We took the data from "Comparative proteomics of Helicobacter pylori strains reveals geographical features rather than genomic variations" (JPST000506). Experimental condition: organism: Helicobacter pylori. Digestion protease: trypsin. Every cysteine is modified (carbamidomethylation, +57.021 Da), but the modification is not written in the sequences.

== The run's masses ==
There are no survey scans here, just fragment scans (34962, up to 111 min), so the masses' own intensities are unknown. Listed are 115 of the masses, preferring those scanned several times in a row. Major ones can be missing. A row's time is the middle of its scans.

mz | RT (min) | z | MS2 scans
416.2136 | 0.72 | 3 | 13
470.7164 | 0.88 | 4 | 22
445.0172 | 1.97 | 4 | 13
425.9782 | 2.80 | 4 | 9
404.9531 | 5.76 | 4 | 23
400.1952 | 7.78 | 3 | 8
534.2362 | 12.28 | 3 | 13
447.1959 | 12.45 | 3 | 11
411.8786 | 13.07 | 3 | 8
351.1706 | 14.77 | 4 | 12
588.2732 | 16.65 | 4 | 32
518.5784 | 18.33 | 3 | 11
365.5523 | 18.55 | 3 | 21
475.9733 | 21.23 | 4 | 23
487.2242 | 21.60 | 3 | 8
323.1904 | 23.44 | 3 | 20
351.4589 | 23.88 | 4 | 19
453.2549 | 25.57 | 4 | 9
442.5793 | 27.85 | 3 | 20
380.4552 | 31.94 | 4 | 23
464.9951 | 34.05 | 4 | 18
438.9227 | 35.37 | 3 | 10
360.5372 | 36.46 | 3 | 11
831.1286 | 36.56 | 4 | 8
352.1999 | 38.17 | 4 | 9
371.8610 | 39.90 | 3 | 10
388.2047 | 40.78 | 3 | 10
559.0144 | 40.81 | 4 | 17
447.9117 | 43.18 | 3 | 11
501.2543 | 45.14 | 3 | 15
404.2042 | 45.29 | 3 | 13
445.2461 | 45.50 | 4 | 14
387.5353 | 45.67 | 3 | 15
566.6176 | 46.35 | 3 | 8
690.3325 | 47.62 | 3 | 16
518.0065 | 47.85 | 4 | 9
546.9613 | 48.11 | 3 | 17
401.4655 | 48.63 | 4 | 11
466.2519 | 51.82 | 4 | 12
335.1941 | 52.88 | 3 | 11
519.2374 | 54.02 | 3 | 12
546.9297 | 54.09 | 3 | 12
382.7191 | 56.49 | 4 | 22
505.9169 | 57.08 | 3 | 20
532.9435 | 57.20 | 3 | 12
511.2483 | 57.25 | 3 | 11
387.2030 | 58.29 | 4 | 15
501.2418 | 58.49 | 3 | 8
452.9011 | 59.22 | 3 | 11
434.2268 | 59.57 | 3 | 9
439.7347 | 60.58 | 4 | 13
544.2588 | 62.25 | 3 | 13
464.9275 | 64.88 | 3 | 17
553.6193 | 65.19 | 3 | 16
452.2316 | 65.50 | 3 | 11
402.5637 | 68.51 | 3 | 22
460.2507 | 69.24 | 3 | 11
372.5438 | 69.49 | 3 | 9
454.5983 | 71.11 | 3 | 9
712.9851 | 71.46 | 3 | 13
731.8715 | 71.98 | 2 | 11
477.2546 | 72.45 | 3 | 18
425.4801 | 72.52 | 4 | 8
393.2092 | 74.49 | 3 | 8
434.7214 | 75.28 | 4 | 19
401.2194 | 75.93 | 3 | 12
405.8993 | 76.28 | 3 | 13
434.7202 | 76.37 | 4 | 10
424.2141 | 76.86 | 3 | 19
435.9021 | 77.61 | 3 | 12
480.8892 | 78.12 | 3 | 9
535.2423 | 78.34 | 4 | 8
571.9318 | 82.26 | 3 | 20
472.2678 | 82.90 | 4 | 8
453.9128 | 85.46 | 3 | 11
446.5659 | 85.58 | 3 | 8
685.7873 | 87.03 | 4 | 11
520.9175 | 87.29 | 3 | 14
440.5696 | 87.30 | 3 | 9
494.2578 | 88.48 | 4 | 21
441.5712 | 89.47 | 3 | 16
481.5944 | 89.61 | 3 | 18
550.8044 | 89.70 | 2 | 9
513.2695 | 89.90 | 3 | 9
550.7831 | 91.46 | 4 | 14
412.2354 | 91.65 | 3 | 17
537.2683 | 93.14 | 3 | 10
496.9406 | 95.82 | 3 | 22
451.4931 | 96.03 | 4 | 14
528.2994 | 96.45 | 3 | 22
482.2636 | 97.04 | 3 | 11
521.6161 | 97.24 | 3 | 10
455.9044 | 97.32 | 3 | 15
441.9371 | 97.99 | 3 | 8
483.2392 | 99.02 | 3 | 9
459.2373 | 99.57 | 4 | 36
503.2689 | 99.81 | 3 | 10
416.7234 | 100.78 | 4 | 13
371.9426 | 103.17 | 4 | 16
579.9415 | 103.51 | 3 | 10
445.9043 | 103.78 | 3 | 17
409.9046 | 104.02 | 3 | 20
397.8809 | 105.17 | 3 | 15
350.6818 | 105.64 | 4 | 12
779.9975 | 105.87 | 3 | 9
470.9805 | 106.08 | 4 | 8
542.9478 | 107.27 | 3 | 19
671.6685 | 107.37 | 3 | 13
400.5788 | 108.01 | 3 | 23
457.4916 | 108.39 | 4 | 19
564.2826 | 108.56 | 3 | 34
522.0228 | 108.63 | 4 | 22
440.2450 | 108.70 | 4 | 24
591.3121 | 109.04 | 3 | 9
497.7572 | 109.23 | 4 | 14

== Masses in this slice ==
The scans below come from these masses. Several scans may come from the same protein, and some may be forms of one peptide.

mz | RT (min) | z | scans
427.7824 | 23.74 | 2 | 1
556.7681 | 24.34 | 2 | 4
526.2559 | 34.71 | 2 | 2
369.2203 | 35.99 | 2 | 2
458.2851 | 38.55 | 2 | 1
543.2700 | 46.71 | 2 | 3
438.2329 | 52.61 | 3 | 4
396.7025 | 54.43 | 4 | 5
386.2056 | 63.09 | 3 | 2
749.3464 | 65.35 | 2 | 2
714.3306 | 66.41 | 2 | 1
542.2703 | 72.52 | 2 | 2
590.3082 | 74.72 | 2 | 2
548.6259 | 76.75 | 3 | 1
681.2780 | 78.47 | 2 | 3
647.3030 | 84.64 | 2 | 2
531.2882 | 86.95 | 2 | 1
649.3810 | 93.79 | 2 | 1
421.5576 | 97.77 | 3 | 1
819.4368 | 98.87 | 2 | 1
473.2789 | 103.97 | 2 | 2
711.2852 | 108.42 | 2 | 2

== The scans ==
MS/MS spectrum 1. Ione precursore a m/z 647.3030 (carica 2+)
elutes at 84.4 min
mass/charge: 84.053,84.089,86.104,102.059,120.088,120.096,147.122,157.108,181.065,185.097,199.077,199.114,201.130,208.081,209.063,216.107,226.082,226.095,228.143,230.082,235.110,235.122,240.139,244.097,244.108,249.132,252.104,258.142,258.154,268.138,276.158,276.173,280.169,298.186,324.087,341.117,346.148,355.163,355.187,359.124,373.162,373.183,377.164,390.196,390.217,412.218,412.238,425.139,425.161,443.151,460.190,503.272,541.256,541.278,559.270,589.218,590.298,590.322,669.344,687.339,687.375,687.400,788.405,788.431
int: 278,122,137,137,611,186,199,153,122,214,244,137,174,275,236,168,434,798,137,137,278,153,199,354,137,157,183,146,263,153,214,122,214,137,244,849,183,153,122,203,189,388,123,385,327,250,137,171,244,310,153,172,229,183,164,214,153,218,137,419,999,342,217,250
Proposed peptides:
* ENDFTPSLNEK: 99%
Ions assigned: 226.082 is b2-H2O, 244.097 is b2, 276.158 is y2, 341.117 is b3-H2O, 359.124 is b3, 590.322 is y5, 687.375 is y6, 788.431 is y7

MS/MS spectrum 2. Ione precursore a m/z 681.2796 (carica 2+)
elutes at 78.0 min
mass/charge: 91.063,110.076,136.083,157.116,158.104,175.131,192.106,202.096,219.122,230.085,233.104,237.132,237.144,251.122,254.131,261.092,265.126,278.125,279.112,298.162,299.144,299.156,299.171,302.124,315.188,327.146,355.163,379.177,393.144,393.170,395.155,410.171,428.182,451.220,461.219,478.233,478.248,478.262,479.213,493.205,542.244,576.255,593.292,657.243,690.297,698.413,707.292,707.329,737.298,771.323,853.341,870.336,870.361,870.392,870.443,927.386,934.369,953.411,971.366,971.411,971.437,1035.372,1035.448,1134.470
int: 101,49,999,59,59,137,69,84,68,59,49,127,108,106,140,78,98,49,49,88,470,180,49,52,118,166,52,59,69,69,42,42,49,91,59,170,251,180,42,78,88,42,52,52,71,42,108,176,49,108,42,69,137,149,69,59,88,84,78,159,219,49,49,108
Proposed peptides:
* YYTYNDYGM[Oxidation]R: 90%
Ions assigned: 299.144 is a2, 379.177 is y3, 410.171 is b3-H2O, 428.182 is b3, 542.244 is y4, 771.323 is y6, 934.369 is y7

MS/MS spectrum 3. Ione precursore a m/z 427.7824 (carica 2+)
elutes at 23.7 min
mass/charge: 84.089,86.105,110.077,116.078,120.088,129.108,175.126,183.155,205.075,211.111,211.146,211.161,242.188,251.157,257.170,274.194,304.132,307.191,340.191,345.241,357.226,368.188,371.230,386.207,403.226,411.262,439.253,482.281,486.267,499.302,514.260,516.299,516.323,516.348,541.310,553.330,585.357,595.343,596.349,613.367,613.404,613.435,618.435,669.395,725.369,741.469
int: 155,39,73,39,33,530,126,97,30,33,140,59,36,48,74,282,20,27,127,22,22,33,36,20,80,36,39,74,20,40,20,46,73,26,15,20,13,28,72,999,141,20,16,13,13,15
Proposed peptides:
* LKPLEVR: 90%
Ions assigned: 242.188 is b2, 274.194 is y2, 307.191 is y5++, 340.191 is PLE internal, 371.230 is y6++, 386.207 is y3-NH3, 403.226 is y3, 516.323 is y4, 596.349 is y5-NH3, 613.367 is y5, 741.469 is y6

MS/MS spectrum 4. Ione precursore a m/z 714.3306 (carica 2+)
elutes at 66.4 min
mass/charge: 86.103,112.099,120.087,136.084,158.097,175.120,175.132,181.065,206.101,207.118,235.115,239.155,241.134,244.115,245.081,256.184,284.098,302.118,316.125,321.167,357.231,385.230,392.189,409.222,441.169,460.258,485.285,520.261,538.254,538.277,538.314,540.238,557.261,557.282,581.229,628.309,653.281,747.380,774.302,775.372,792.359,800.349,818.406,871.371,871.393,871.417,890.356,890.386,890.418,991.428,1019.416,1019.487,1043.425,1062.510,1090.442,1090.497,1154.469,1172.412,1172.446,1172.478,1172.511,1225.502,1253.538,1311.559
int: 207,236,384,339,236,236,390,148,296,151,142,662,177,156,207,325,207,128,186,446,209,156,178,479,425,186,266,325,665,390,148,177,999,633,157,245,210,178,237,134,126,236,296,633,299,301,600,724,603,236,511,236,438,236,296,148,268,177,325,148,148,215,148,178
Proposed peptides:
* VREGDAFDEAYR: 99%
Ions assigned: 175.120 is y1, 239.155 is b2-NH3, 357.231 is a3, 392.189 is y3-NH3, 409.222 is y3, 520.261 is y4-H2O, 538.254 is y4, 540.238 is b5-NH3, 557.261 is b5, 628.309 is b6, 653.281 is y5, 747.380 is a7, 775.372 is b7, 800.349 is y6, 871.393 is y7, 890.386 is b8, 1043.425 is y9, 1090.497 is b10, 1154.469 is y10-H2O, 1172.478 is y10, 1253.538 is b11, 1311.559 is y11-NH3

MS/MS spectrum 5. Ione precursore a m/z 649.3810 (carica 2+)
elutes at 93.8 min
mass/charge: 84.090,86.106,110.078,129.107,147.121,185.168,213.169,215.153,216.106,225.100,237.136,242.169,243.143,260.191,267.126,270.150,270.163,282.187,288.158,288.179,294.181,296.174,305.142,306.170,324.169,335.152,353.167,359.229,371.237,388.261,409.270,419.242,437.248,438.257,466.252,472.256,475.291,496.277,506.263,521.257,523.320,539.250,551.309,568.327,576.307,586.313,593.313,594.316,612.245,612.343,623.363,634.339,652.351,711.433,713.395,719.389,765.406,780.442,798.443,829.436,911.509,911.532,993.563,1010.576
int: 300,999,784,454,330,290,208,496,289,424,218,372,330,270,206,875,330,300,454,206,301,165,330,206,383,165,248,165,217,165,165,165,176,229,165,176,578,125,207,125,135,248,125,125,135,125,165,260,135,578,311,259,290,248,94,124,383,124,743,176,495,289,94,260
Proposed peptides:
* SSLVLSVHSQIK: 99%
Ions assigned: 270.150 is b3-H2O, 288.158 is b3, 324.169 is SVH internal, 388.261 is y3, 475.291 is y4, 612.343 is y5, 780.442 is y7-H2O, 798.443 is y7, 911.532 is y8, 993.563 is y9-NH3

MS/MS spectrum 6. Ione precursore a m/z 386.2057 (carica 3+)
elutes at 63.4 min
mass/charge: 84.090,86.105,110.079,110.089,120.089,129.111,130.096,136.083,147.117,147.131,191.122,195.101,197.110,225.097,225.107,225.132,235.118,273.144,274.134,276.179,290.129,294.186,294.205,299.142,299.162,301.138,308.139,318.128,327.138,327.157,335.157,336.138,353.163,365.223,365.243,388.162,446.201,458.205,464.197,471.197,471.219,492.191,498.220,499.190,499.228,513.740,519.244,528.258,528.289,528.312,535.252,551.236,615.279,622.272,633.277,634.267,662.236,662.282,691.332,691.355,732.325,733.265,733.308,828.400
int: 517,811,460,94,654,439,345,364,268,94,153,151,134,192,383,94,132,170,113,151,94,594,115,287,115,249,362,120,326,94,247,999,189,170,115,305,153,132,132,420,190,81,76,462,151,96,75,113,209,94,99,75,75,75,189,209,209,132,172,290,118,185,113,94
Proposed peptides:
* LQSHYYAFK: 90%
Ions assigned: 147.117 is y1, 294.186 is y2, 365.223 is y3, 513.740 is y8-NH3++, 528.289 is y4, 691.355 is y5

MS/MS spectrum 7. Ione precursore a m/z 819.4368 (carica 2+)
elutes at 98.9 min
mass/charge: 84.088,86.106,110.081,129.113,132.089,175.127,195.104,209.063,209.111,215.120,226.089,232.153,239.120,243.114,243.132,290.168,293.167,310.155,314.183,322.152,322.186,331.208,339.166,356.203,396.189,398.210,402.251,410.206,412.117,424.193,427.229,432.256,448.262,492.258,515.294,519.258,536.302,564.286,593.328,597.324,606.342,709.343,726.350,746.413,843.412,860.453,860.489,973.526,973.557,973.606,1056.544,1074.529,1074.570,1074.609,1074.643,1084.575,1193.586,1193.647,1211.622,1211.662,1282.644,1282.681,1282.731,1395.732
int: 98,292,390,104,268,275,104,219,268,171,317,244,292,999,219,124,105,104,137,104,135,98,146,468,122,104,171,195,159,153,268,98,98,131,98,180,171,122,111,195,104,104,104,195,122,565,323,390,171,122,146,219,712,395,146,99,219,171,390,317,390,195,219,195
Proposed peptides:
* NQLAHTLNGSSLAVGR: 99%
Ions assigned: 129.113 is Imm-R, 314.183 is y3-NH3, 322.186 is LAH internal, 331.208 is y3, 339.166 is b3-NH3, 402.251 is y4, 410.206 is b4-NH3, 427.229 is b4, 564.286 is b5, 597.324 is y12-H2O++, 746.413 is y8, 860.453 is y9, 973.557 is y10, 1074.609 is y11, 1193.647 is y12-H2O, 1211.662 is y12, 1282.681 is y13

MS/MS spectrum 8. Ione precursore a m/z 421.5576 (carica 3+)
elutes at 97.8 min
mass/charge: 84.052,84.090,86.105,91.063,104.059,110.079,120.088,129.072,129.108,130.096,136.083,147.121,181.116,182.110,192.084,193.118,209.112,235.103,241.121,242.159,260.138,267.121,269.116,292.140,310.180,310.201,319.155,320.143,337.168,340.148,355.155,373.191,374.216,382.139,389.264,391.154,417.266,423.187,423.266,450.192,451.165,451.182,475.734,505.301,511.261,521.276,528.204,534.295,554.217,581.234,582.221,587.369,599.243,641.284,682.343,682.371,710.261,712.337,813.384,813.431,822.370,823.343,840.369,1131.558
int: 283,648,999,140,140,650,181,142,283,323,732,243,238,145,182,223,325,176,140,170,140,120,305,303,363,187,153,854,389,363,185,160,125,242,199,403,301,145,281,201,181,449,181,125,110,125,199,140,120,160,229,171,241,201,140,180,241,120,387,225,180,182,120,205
Proposed peptides:
* LQAHMMQLYK: 90%
Ions assigned: 310.180 is y2, 423.266 is y3, 475.734 is y7++, 511.261 is y8++, 534.295 is y4-NH3, 682.371 is y5, 712.337 is b6, 813.384 is y6, 822.370 is b7-H2O, 823.343 is b7-NH3, 840.369 is b7

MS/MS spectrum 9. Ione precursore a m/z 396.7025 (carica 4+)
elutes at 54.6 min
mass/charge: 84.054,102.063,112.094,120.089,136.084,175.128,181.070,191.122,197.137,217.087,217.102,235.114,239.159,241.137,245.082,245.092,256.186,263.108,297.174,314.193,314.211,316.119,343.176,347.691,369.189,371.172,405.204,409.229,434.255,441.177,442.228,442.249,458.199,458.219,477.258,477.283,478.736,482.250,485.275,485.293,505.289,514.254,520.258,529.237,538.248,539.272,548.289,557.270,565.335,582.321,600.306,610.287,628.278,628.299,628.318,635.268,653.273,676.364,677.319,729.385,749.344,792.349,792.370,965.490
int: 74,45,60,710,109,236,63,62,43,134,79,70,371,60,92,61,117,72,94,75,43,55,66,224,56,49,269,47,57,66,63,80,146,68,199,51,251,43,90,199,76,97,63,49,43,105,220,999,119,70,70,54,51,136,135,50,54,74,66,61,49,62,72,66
Proposed peptides:
* VREGDAFDEAYRR: 90%
Ions assigned: 314.193 is y2-NH3, 316.119 is DEA internal, 343.176 is y8+++, 347.691 is y5++, 405.204 is y6++, 442.249 is b4, 477.258 is y3-NH3, 478.736 is y7++, 514.254 is y8++, 520.258 is EAYR internal, 539.272 is b5-H2O, 548.289 is y4-NH3, 557.270 is b5, 565.335 is y4, 610.287 is b6-H2O, 628.299 is b6, 676.364 is y5-H2O, 792.370 is y6-NH3

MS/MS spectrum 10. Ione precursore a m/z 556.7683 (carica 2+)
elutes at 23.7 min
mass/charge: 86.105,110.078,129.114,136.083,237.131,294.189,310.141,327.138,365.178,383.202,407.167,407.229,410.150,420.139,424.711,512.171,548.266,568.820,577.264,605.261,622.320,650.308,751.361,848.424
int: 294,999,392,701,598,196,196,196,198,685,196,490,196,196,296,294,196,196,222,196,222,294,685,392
Proposed peptides:
* YTPTENYPK: 99%
Ions assigned: 407.229 is y3, 424.711 is y7++, 650.308 is y5, 751.361 is y6, 848.424 is y7

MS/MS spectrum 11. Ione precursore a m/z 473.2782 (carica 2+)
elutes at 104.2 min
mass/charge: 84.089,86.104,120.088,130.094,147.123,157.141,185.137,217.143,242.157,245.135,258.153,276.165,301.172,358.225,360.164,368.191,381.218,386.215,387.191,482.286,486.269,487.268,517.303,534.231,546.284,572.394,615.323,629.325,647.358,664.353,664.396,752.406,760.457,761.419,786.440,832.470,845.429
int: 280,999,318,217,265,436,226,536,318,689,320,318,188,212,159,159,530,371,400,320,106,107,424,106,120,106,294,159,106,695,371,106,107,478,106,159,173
Proposed peptides:
* IAPFLQEK: 80%
Ions assigned: 381.218 is y6++, 386.215 is y3-H2O, 387.191 is y3-NH3, 517.303 is y4, 615.323 is PFLQE internal, 647.358 is y5-NH3, 664.353 is y5, 761.419 is y6, 832.470 is y7

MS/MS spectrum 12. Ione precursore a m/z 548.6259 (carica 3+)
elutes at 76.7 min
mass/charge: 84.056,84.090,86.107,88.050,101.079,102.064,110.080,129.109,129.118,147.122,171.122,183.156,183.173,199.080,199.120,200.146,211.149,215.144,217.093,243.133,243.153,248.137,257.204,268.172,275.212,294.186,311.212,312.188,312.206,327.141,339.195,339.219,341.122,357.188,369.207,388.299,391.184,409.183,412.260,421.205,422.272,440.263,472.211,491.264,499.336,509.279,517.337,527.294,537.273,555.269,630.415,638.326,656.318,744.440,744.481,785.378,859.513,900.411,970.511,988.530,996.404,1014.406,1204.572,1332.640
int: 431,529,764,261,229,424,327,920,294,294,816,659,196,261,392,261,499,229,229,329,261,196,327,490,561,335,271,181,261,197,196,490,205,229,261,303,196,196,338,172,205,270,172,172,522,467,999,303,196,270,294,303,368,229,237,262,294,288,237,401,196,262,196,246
Proposed peptides:
* TPLGASEEDNIEIKK: 99%
Ions assigned: 275.212 is y2, 294.186 is b3-H2O, 312.188 is b3, 369.207 is b4, 388.299 is y3, 509.279 is b6-H2O, 517.337 is y4, 630.415 is y5, 638.326 is y11++, 656.318 is b7, 785.378 is b8, 900.411 is b9, 970.511 is y8-H2O, 988.530 is y8, 1332.640 is y12

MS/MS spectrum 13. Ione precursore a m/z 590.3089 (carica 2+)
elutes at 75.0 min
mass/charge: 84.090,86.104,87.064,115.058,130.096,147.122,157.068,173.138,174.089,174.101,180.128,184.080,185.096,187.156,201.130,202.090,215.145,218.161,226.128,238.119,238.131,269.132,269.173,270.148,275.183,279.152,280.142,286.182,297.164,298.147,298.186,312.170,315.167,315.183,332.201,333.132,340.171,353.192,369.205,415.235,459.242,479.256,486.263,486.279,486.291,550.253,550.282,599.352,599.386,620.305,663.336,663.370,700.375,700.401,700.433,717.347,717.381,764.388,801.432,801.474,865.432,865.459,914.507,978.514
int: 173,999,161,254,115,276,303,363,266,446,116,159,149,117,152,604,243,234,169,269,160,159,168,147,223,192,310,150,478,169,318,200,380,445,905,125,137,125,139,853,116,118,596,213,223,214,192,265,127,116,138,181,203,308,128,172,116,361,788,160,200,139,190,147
Proposed peptides:
* NSLTTLAM[Oxidation]GGAK: 90%
Ions assigned: 174.089 is a2, 315.167 is b3, 486.263 is y6-CH4SO, 550.253 is y6, 663.336 is y7, 764.388 is y8, 801.432 is y9-CH4SO, 865.432 is y9, 978.514 is y10

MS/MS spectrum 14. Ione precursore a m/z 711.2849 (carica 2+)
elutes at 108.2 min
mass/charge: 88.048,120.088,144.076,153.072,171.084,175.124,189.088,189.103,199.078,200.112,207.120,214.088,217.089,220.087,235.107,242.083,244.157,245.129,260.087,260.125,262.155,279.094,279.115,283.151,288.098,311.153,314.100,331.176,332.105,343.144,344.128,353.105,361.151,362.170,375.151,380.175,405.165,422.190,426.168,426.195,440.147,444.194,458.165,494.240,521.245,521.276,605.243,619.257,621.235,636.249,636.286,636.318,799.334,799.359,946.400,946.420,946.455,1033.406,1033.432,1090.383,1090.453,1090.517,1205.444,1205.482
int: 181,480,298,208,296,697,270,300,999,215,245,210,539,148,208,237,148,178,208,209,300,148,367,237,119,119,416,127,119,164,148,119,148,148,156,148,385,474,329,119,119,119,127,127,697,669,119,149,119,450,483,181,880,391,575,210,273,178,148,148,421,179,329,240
Proposed peptides:
* DTDGSFYDVCSR: 99%
Ions assigned: 189.088 is a2, 260.087 is DGS internal, 314.100 is b3-H2O, 332.105 is b3, 521.245 is y4, 799.334 is y6, 946.400 is y7, 1033.432 is y8, 1090.453 is y9, 1205.482 is y10

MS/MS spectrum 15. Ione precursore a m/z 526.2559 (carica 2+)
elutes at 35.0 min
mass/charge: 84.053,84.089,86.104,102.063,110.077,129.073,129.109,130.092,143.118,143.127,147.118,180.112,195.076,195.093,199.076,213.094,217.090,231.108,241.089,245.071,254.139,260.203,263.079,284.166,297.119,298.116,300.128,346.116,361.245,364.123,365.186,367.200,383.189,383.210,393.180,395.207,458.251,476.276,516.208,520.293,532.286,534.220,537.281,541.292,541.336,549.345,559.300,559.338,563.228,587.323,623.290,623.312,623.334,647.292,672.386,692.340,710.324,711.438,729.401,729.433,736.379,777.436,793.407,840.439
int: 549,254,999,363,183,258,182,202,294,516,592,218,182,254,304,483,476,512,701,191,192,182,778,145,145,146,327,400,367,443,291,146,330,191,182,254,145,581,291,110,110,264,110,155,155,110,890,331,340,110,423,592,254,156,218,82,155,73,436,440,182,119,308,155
Proposed peptides:
* EEGIM[Oxidation]DTIK: 90%
Ions assigned: 361.245 is y3, 476.276 is y4, 623.312 is y5, 736.379 is y6, 793.407 is y7

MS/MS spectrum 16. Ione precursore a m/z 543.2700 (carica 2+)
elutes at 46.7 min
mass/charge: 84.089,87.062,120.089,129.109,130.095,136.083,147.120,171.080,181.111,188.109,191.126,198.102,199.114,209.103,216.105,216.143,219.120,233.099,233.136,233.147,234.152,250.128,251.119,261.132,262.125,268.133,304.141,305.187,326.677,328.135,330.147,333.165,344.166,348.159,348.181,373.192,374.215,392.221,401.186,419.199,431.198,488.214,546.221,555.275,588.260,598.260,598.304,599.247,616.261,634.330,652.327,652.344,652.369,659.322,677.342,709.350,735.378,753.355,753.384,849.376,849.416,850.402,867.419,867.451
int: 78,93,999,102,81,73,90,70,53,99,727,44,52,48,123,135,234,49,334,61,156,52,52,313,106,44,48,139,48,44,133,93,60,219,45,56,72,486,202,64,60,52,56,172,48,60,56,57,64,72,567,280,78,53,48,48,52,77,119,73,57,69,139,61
Proposed peptides:
* AFNTPYSASK: 99%
Ions assigned: 305.187 is y3, 330.147 is PYS-H2O internal, 348.159 is PYS internal, 392.221 is y4, 555.275 is y5, 634.330 is y6-H2O, 652.327 is y6, 735.378 is y7-H2O, 753.384 is y7, 849.416 is y8-H2O, 850.402 is y8-NH3, 867.419 is y8

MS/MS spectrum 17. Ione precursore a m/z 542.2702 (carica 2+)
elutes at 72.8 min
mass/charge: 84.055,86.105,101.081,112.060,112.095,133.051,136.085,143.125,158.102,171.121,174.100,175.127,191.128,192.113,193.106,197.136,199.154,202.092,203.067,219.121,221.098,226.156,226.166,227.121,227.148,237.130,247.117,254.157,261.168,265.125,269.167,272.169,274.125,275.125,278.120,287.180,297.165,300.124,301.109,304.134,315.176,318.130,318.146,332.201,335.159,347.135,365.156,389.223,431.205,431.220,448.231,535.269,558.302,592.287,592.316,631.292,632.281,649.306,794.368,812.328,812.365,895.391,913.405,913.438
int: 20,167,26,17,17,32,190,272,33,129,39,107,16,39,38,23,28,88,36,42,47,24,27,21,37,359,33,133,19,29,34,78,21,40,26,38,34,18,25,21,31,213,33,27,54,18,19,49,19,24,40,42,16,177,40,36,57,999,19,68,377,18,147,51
Proposed peptides:
* GLTYGGSLCR: 99%
Ions assigned: 431.205 is y3-NH3, 448.231 is y3, 535.269 is y4, 592.287 is y5, 631.292 is y6-H2O, 632.281 is y6-NH3, 649.306 is y6, 794.368 is y7-H2O, 812.365 is y7, 895.391 is y8-H2O, 913.405 is y8

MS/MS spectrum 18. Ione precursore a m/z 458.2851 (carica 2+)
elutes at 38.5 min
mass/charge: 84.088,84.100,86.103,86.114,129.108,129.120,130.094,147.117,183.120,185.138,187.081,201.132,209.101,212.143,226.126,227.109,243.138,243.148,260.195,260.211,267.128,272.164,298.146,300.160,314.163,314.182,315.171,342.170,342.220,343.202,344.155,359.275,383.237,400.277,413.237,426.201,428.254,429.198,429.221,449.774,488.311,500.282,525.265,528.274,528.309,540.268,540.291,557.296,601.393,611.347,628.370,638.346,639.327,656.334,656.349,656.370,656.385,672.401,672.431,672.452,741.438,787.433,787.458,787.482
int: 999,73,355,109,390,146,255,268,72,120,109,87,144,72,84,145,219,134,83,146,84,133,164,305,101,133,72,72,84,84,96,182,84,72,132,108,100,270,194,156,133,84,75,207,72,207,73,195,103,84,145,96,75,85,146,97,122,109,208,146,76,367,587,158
Proposed peptides:
* KDALEVIK: 99%
Ions assigned: 260.195 is y2, 298.146 is b3-NH3, 300.160 is DAL internal, 315.171 is b3, 428.254 is b4, 429.198 is DALE internal, 449.774 is prec-NH3++, 488.311 is y4, 540.268 is b5-NH3, 557.296 is b5, 601.393 is y5, 628.370 is a6, 638.346 is b6-H2O, 639.327 is b6-NH3, 656.370 is b6, 672.431 is y6, 787.458 is y7

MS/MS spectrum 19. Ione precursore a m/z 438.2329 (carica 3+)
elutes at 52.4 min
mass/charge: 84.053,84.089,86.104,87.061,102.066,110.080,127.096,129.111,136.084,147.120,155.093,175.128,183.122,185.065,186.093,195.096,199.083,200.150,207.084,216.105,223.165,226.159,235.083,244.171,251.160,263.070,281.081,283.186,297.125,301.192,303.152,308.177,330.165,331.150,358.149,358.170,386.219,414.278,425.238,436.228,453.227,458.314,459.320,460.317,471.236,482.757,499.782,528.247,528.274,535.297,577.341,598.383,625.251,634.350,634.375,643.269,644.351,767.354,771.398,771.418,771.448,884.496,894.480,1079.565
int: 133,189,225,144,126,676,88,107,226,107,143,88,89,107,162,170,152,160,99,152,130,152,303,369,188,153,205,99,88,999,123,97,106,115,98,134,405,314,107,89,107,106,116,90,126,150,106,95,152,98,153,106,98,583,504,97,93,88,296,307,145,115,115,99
Proposed peptides:
* NEANLHGYIGPK: 99%
Ions assigned: 226.159 is y2-H2O, 244.171 is y2, 297.125 is b3-H2O, 301.192 is y3, 308.177 is LHG internal, 331.150 is b6-H2O++, 386.219 is y7++, 414.278 is y4, 471.236 is LHGY internal, 499.782 is y9++, 535.297 is y10++, 577.341 is y5, 634.350 is y6, 771.418 is y7, 884.496 is y8

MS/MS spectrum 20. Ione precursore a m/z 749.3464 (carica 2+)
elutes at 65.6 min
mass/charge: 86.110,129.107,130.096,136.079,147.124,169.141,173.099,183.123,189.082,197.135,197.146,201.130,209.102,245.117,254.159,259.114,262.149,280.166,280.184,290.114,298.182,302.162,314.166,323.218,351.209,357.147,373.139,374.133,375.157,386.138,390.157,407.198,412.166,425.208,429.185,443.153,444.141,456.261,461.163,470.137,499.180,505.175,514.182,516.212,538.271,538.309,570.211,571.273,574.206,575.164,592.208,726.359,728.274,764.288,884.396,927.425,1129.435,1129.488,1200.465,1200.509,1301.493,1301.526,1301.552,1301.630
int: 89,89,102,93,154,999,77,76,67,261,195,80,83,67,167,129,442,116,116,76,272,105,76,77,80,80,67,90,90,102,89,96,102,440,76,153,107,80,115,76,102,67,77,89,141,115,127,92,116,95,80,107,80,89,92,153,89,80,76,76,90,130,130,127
Proposed peptides:
* PVTASDSNGMIYDK: 80%
Ions assigned: 245.117 is y2-NH3, 280.166 is b3-H2O, 298.182 is b3, 351.209 is b4-H2O, 374.133 is DSNG internal, 407.198 is y3-H2O, 425.208 is y3, 571.273 is b6, 726.359 is y6, 927.425 is y8, 1129.488 is y10, 1200.509 is y11, 1301.552 is y12

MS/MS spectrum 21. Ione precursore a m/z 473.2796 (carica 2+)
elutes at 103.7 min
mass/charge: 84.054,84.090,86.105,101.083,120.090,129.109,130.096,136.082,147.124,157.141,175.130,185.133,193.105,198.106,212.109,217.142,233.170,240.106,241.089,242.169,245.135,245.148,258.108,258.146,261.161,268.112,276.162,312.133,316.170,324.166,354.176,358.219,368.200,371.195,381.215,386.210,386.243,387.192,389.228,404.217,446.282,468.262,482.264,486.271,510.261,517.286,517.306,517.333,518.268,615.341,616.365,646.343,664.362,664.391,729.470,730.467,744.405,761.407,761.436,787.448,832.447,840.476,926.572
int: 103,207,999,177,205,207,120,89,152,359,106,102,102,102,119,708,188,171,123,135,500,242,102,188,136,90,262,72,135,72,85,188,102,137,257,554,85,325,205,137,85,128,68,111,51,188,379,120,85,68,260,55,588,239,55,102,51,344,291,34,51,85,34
Proposed peptides:
* IAPFLQEK: 85%
Ions assigned: 258.146 is y2-H2O, 371.195 is LQE internal, 381.215 is y6++, 386.210 is y3-H2O, 387.192 is y3-NH3, 404.217 is y3, 486.271 is PFLQ internal, 517.306 is y4, 664.362 is y5, 744.405 is y6-NH3, 761.407 is y6, 832.447 is y7

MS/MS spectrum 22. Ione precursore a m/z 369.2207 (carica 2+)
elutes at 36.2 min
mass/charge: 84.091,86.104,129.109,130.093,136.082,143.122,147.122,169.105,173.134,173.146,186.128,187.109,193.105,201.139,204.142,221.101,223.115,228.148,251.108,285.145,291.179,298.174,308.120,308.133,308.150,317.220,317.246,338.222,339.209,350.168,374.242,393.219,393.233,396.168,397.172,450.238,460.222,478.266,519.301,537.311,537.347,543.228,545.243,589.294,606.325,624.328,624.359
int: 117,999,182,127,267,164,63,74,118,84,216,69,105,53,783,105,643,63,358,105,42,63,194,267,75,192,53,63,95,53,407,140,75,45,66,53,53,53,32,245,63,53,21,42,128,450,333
Proposed peptides:
* ISYGIGK: 50%
* ISYGLGK: 50%
I/L variants: identical fragment masses.
Ions assigned (best match): 187.109 is y2-NH3, 317.220 is y3, 374.242 is y4, 537.311 is y5, 606.325 is y6-H2O, 624.328 is y6

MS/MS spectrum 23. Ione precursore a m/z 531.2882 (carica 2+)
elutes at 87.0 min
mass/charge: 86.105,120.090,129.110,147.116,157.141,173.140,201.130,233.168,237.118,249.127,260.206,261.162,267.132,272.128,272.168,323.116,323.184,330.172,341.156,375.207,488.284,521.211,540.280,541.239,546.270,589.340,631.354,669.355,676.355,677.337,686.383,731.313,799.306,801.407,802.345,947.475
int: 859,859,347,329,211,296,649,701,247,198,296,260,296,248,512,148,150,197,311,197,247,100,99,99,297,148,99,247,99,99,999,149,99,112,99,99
Proposed peptides:
* FLDPTLNNK: 99%
Ions assigned: 233.168 is a2, 261.162 is b2, 488.284 is y4, 540.280 is PTLNN internal, 589.340 is y5, 669.355 is b6-H2O, 686.383 is y6, 801.407 is b7

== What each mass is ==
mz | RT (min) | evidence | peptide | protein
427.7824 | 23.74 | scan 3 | LKPLEVR | yidC
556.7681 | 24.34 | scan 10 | YTPTENYPK | gdhA
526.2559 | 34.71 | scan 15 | EEGIM[Oxidation]DTIK | ccoP
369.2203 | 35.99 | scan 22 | ISYGIGK (I or L uncertain) | gdhA
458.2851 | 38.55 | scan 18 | KDALEVIK | glnH
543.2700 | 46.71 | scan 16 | AFNTPYSASK | yidC
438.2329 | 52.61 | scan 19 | NEANLHGYIGPK | yidC
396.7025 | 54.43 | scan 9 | VREGDAFDEAYRR | rpsU
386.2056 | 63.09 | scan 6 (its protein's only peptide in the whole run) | LQSHYYAFK | bamD (rests on one peptide)
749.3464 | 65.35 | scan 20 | PVTASDSNGMIYDK (uncertain) | gdhA, if the peptide is right
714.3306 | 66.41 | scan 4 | VREGDAFDEAYR | rpsU
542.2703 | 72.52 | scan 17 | GLTYGGSLCR | gdhA
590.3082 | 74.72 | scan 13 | NSLTTLAM[Oxidation]GGAK | gdhA
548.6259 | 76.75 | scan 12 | TPLGASEEDNIEIKK | serS
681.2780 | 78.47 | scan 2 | YYTYNDYGM[Oxidation]R | Uncharacterized protein (A0A086RS75)
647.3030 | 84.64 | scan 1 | ENDFTPSLNEK | Succinyldiaminopimelate transaminase (A0AAE7PJJ4)
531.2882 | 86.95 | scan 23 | FLDPTLNNK | yidC
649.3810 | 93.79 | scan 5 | SSLVLSVHSQIK | Uncharacterized protein (A0A7K1P208)
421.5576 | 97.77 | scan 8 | LQAHMMQLYK | yidC
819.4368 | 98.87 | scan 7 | NQLAHTLNGSSLAVGR | serS
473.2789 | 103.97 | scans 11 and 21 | IAPFLQEK | proC
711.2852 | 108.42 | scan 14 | DTDGSFYDVCSR | Outer membrane beta-barrel protein (A0AAW8XEP3)

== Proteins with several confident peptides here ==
- Scans 3, 8, 16, 19 and 23: 5 peptides of Membrane protein insertase YidC (yidC, O25989). These scans cover residues 137-162, 299-310 and 402-411 of its 547 residues.
- Scans 4 and 9: 2 peptides of Small ribosomal subunit protein bS21 (rpsU, P56028). These scans cover residues 6-18 of its 70 residues.
- Scans 7 and 12: 2 peptides of Serine--tRNA ligase (serS, A0ABD7CET9). These scans cover residues 113-127 and 374-389 of its 415 residues.
- Scans 10, 13, 17 and 22: 4 peptides of NADP-specific glutamate dehydrogenase (gdhA, Q9ZKD8). These scans cover residues 113-124, 194-203, 298-306 and 365-371 of its 448 residues. Scan 20 may belong here too.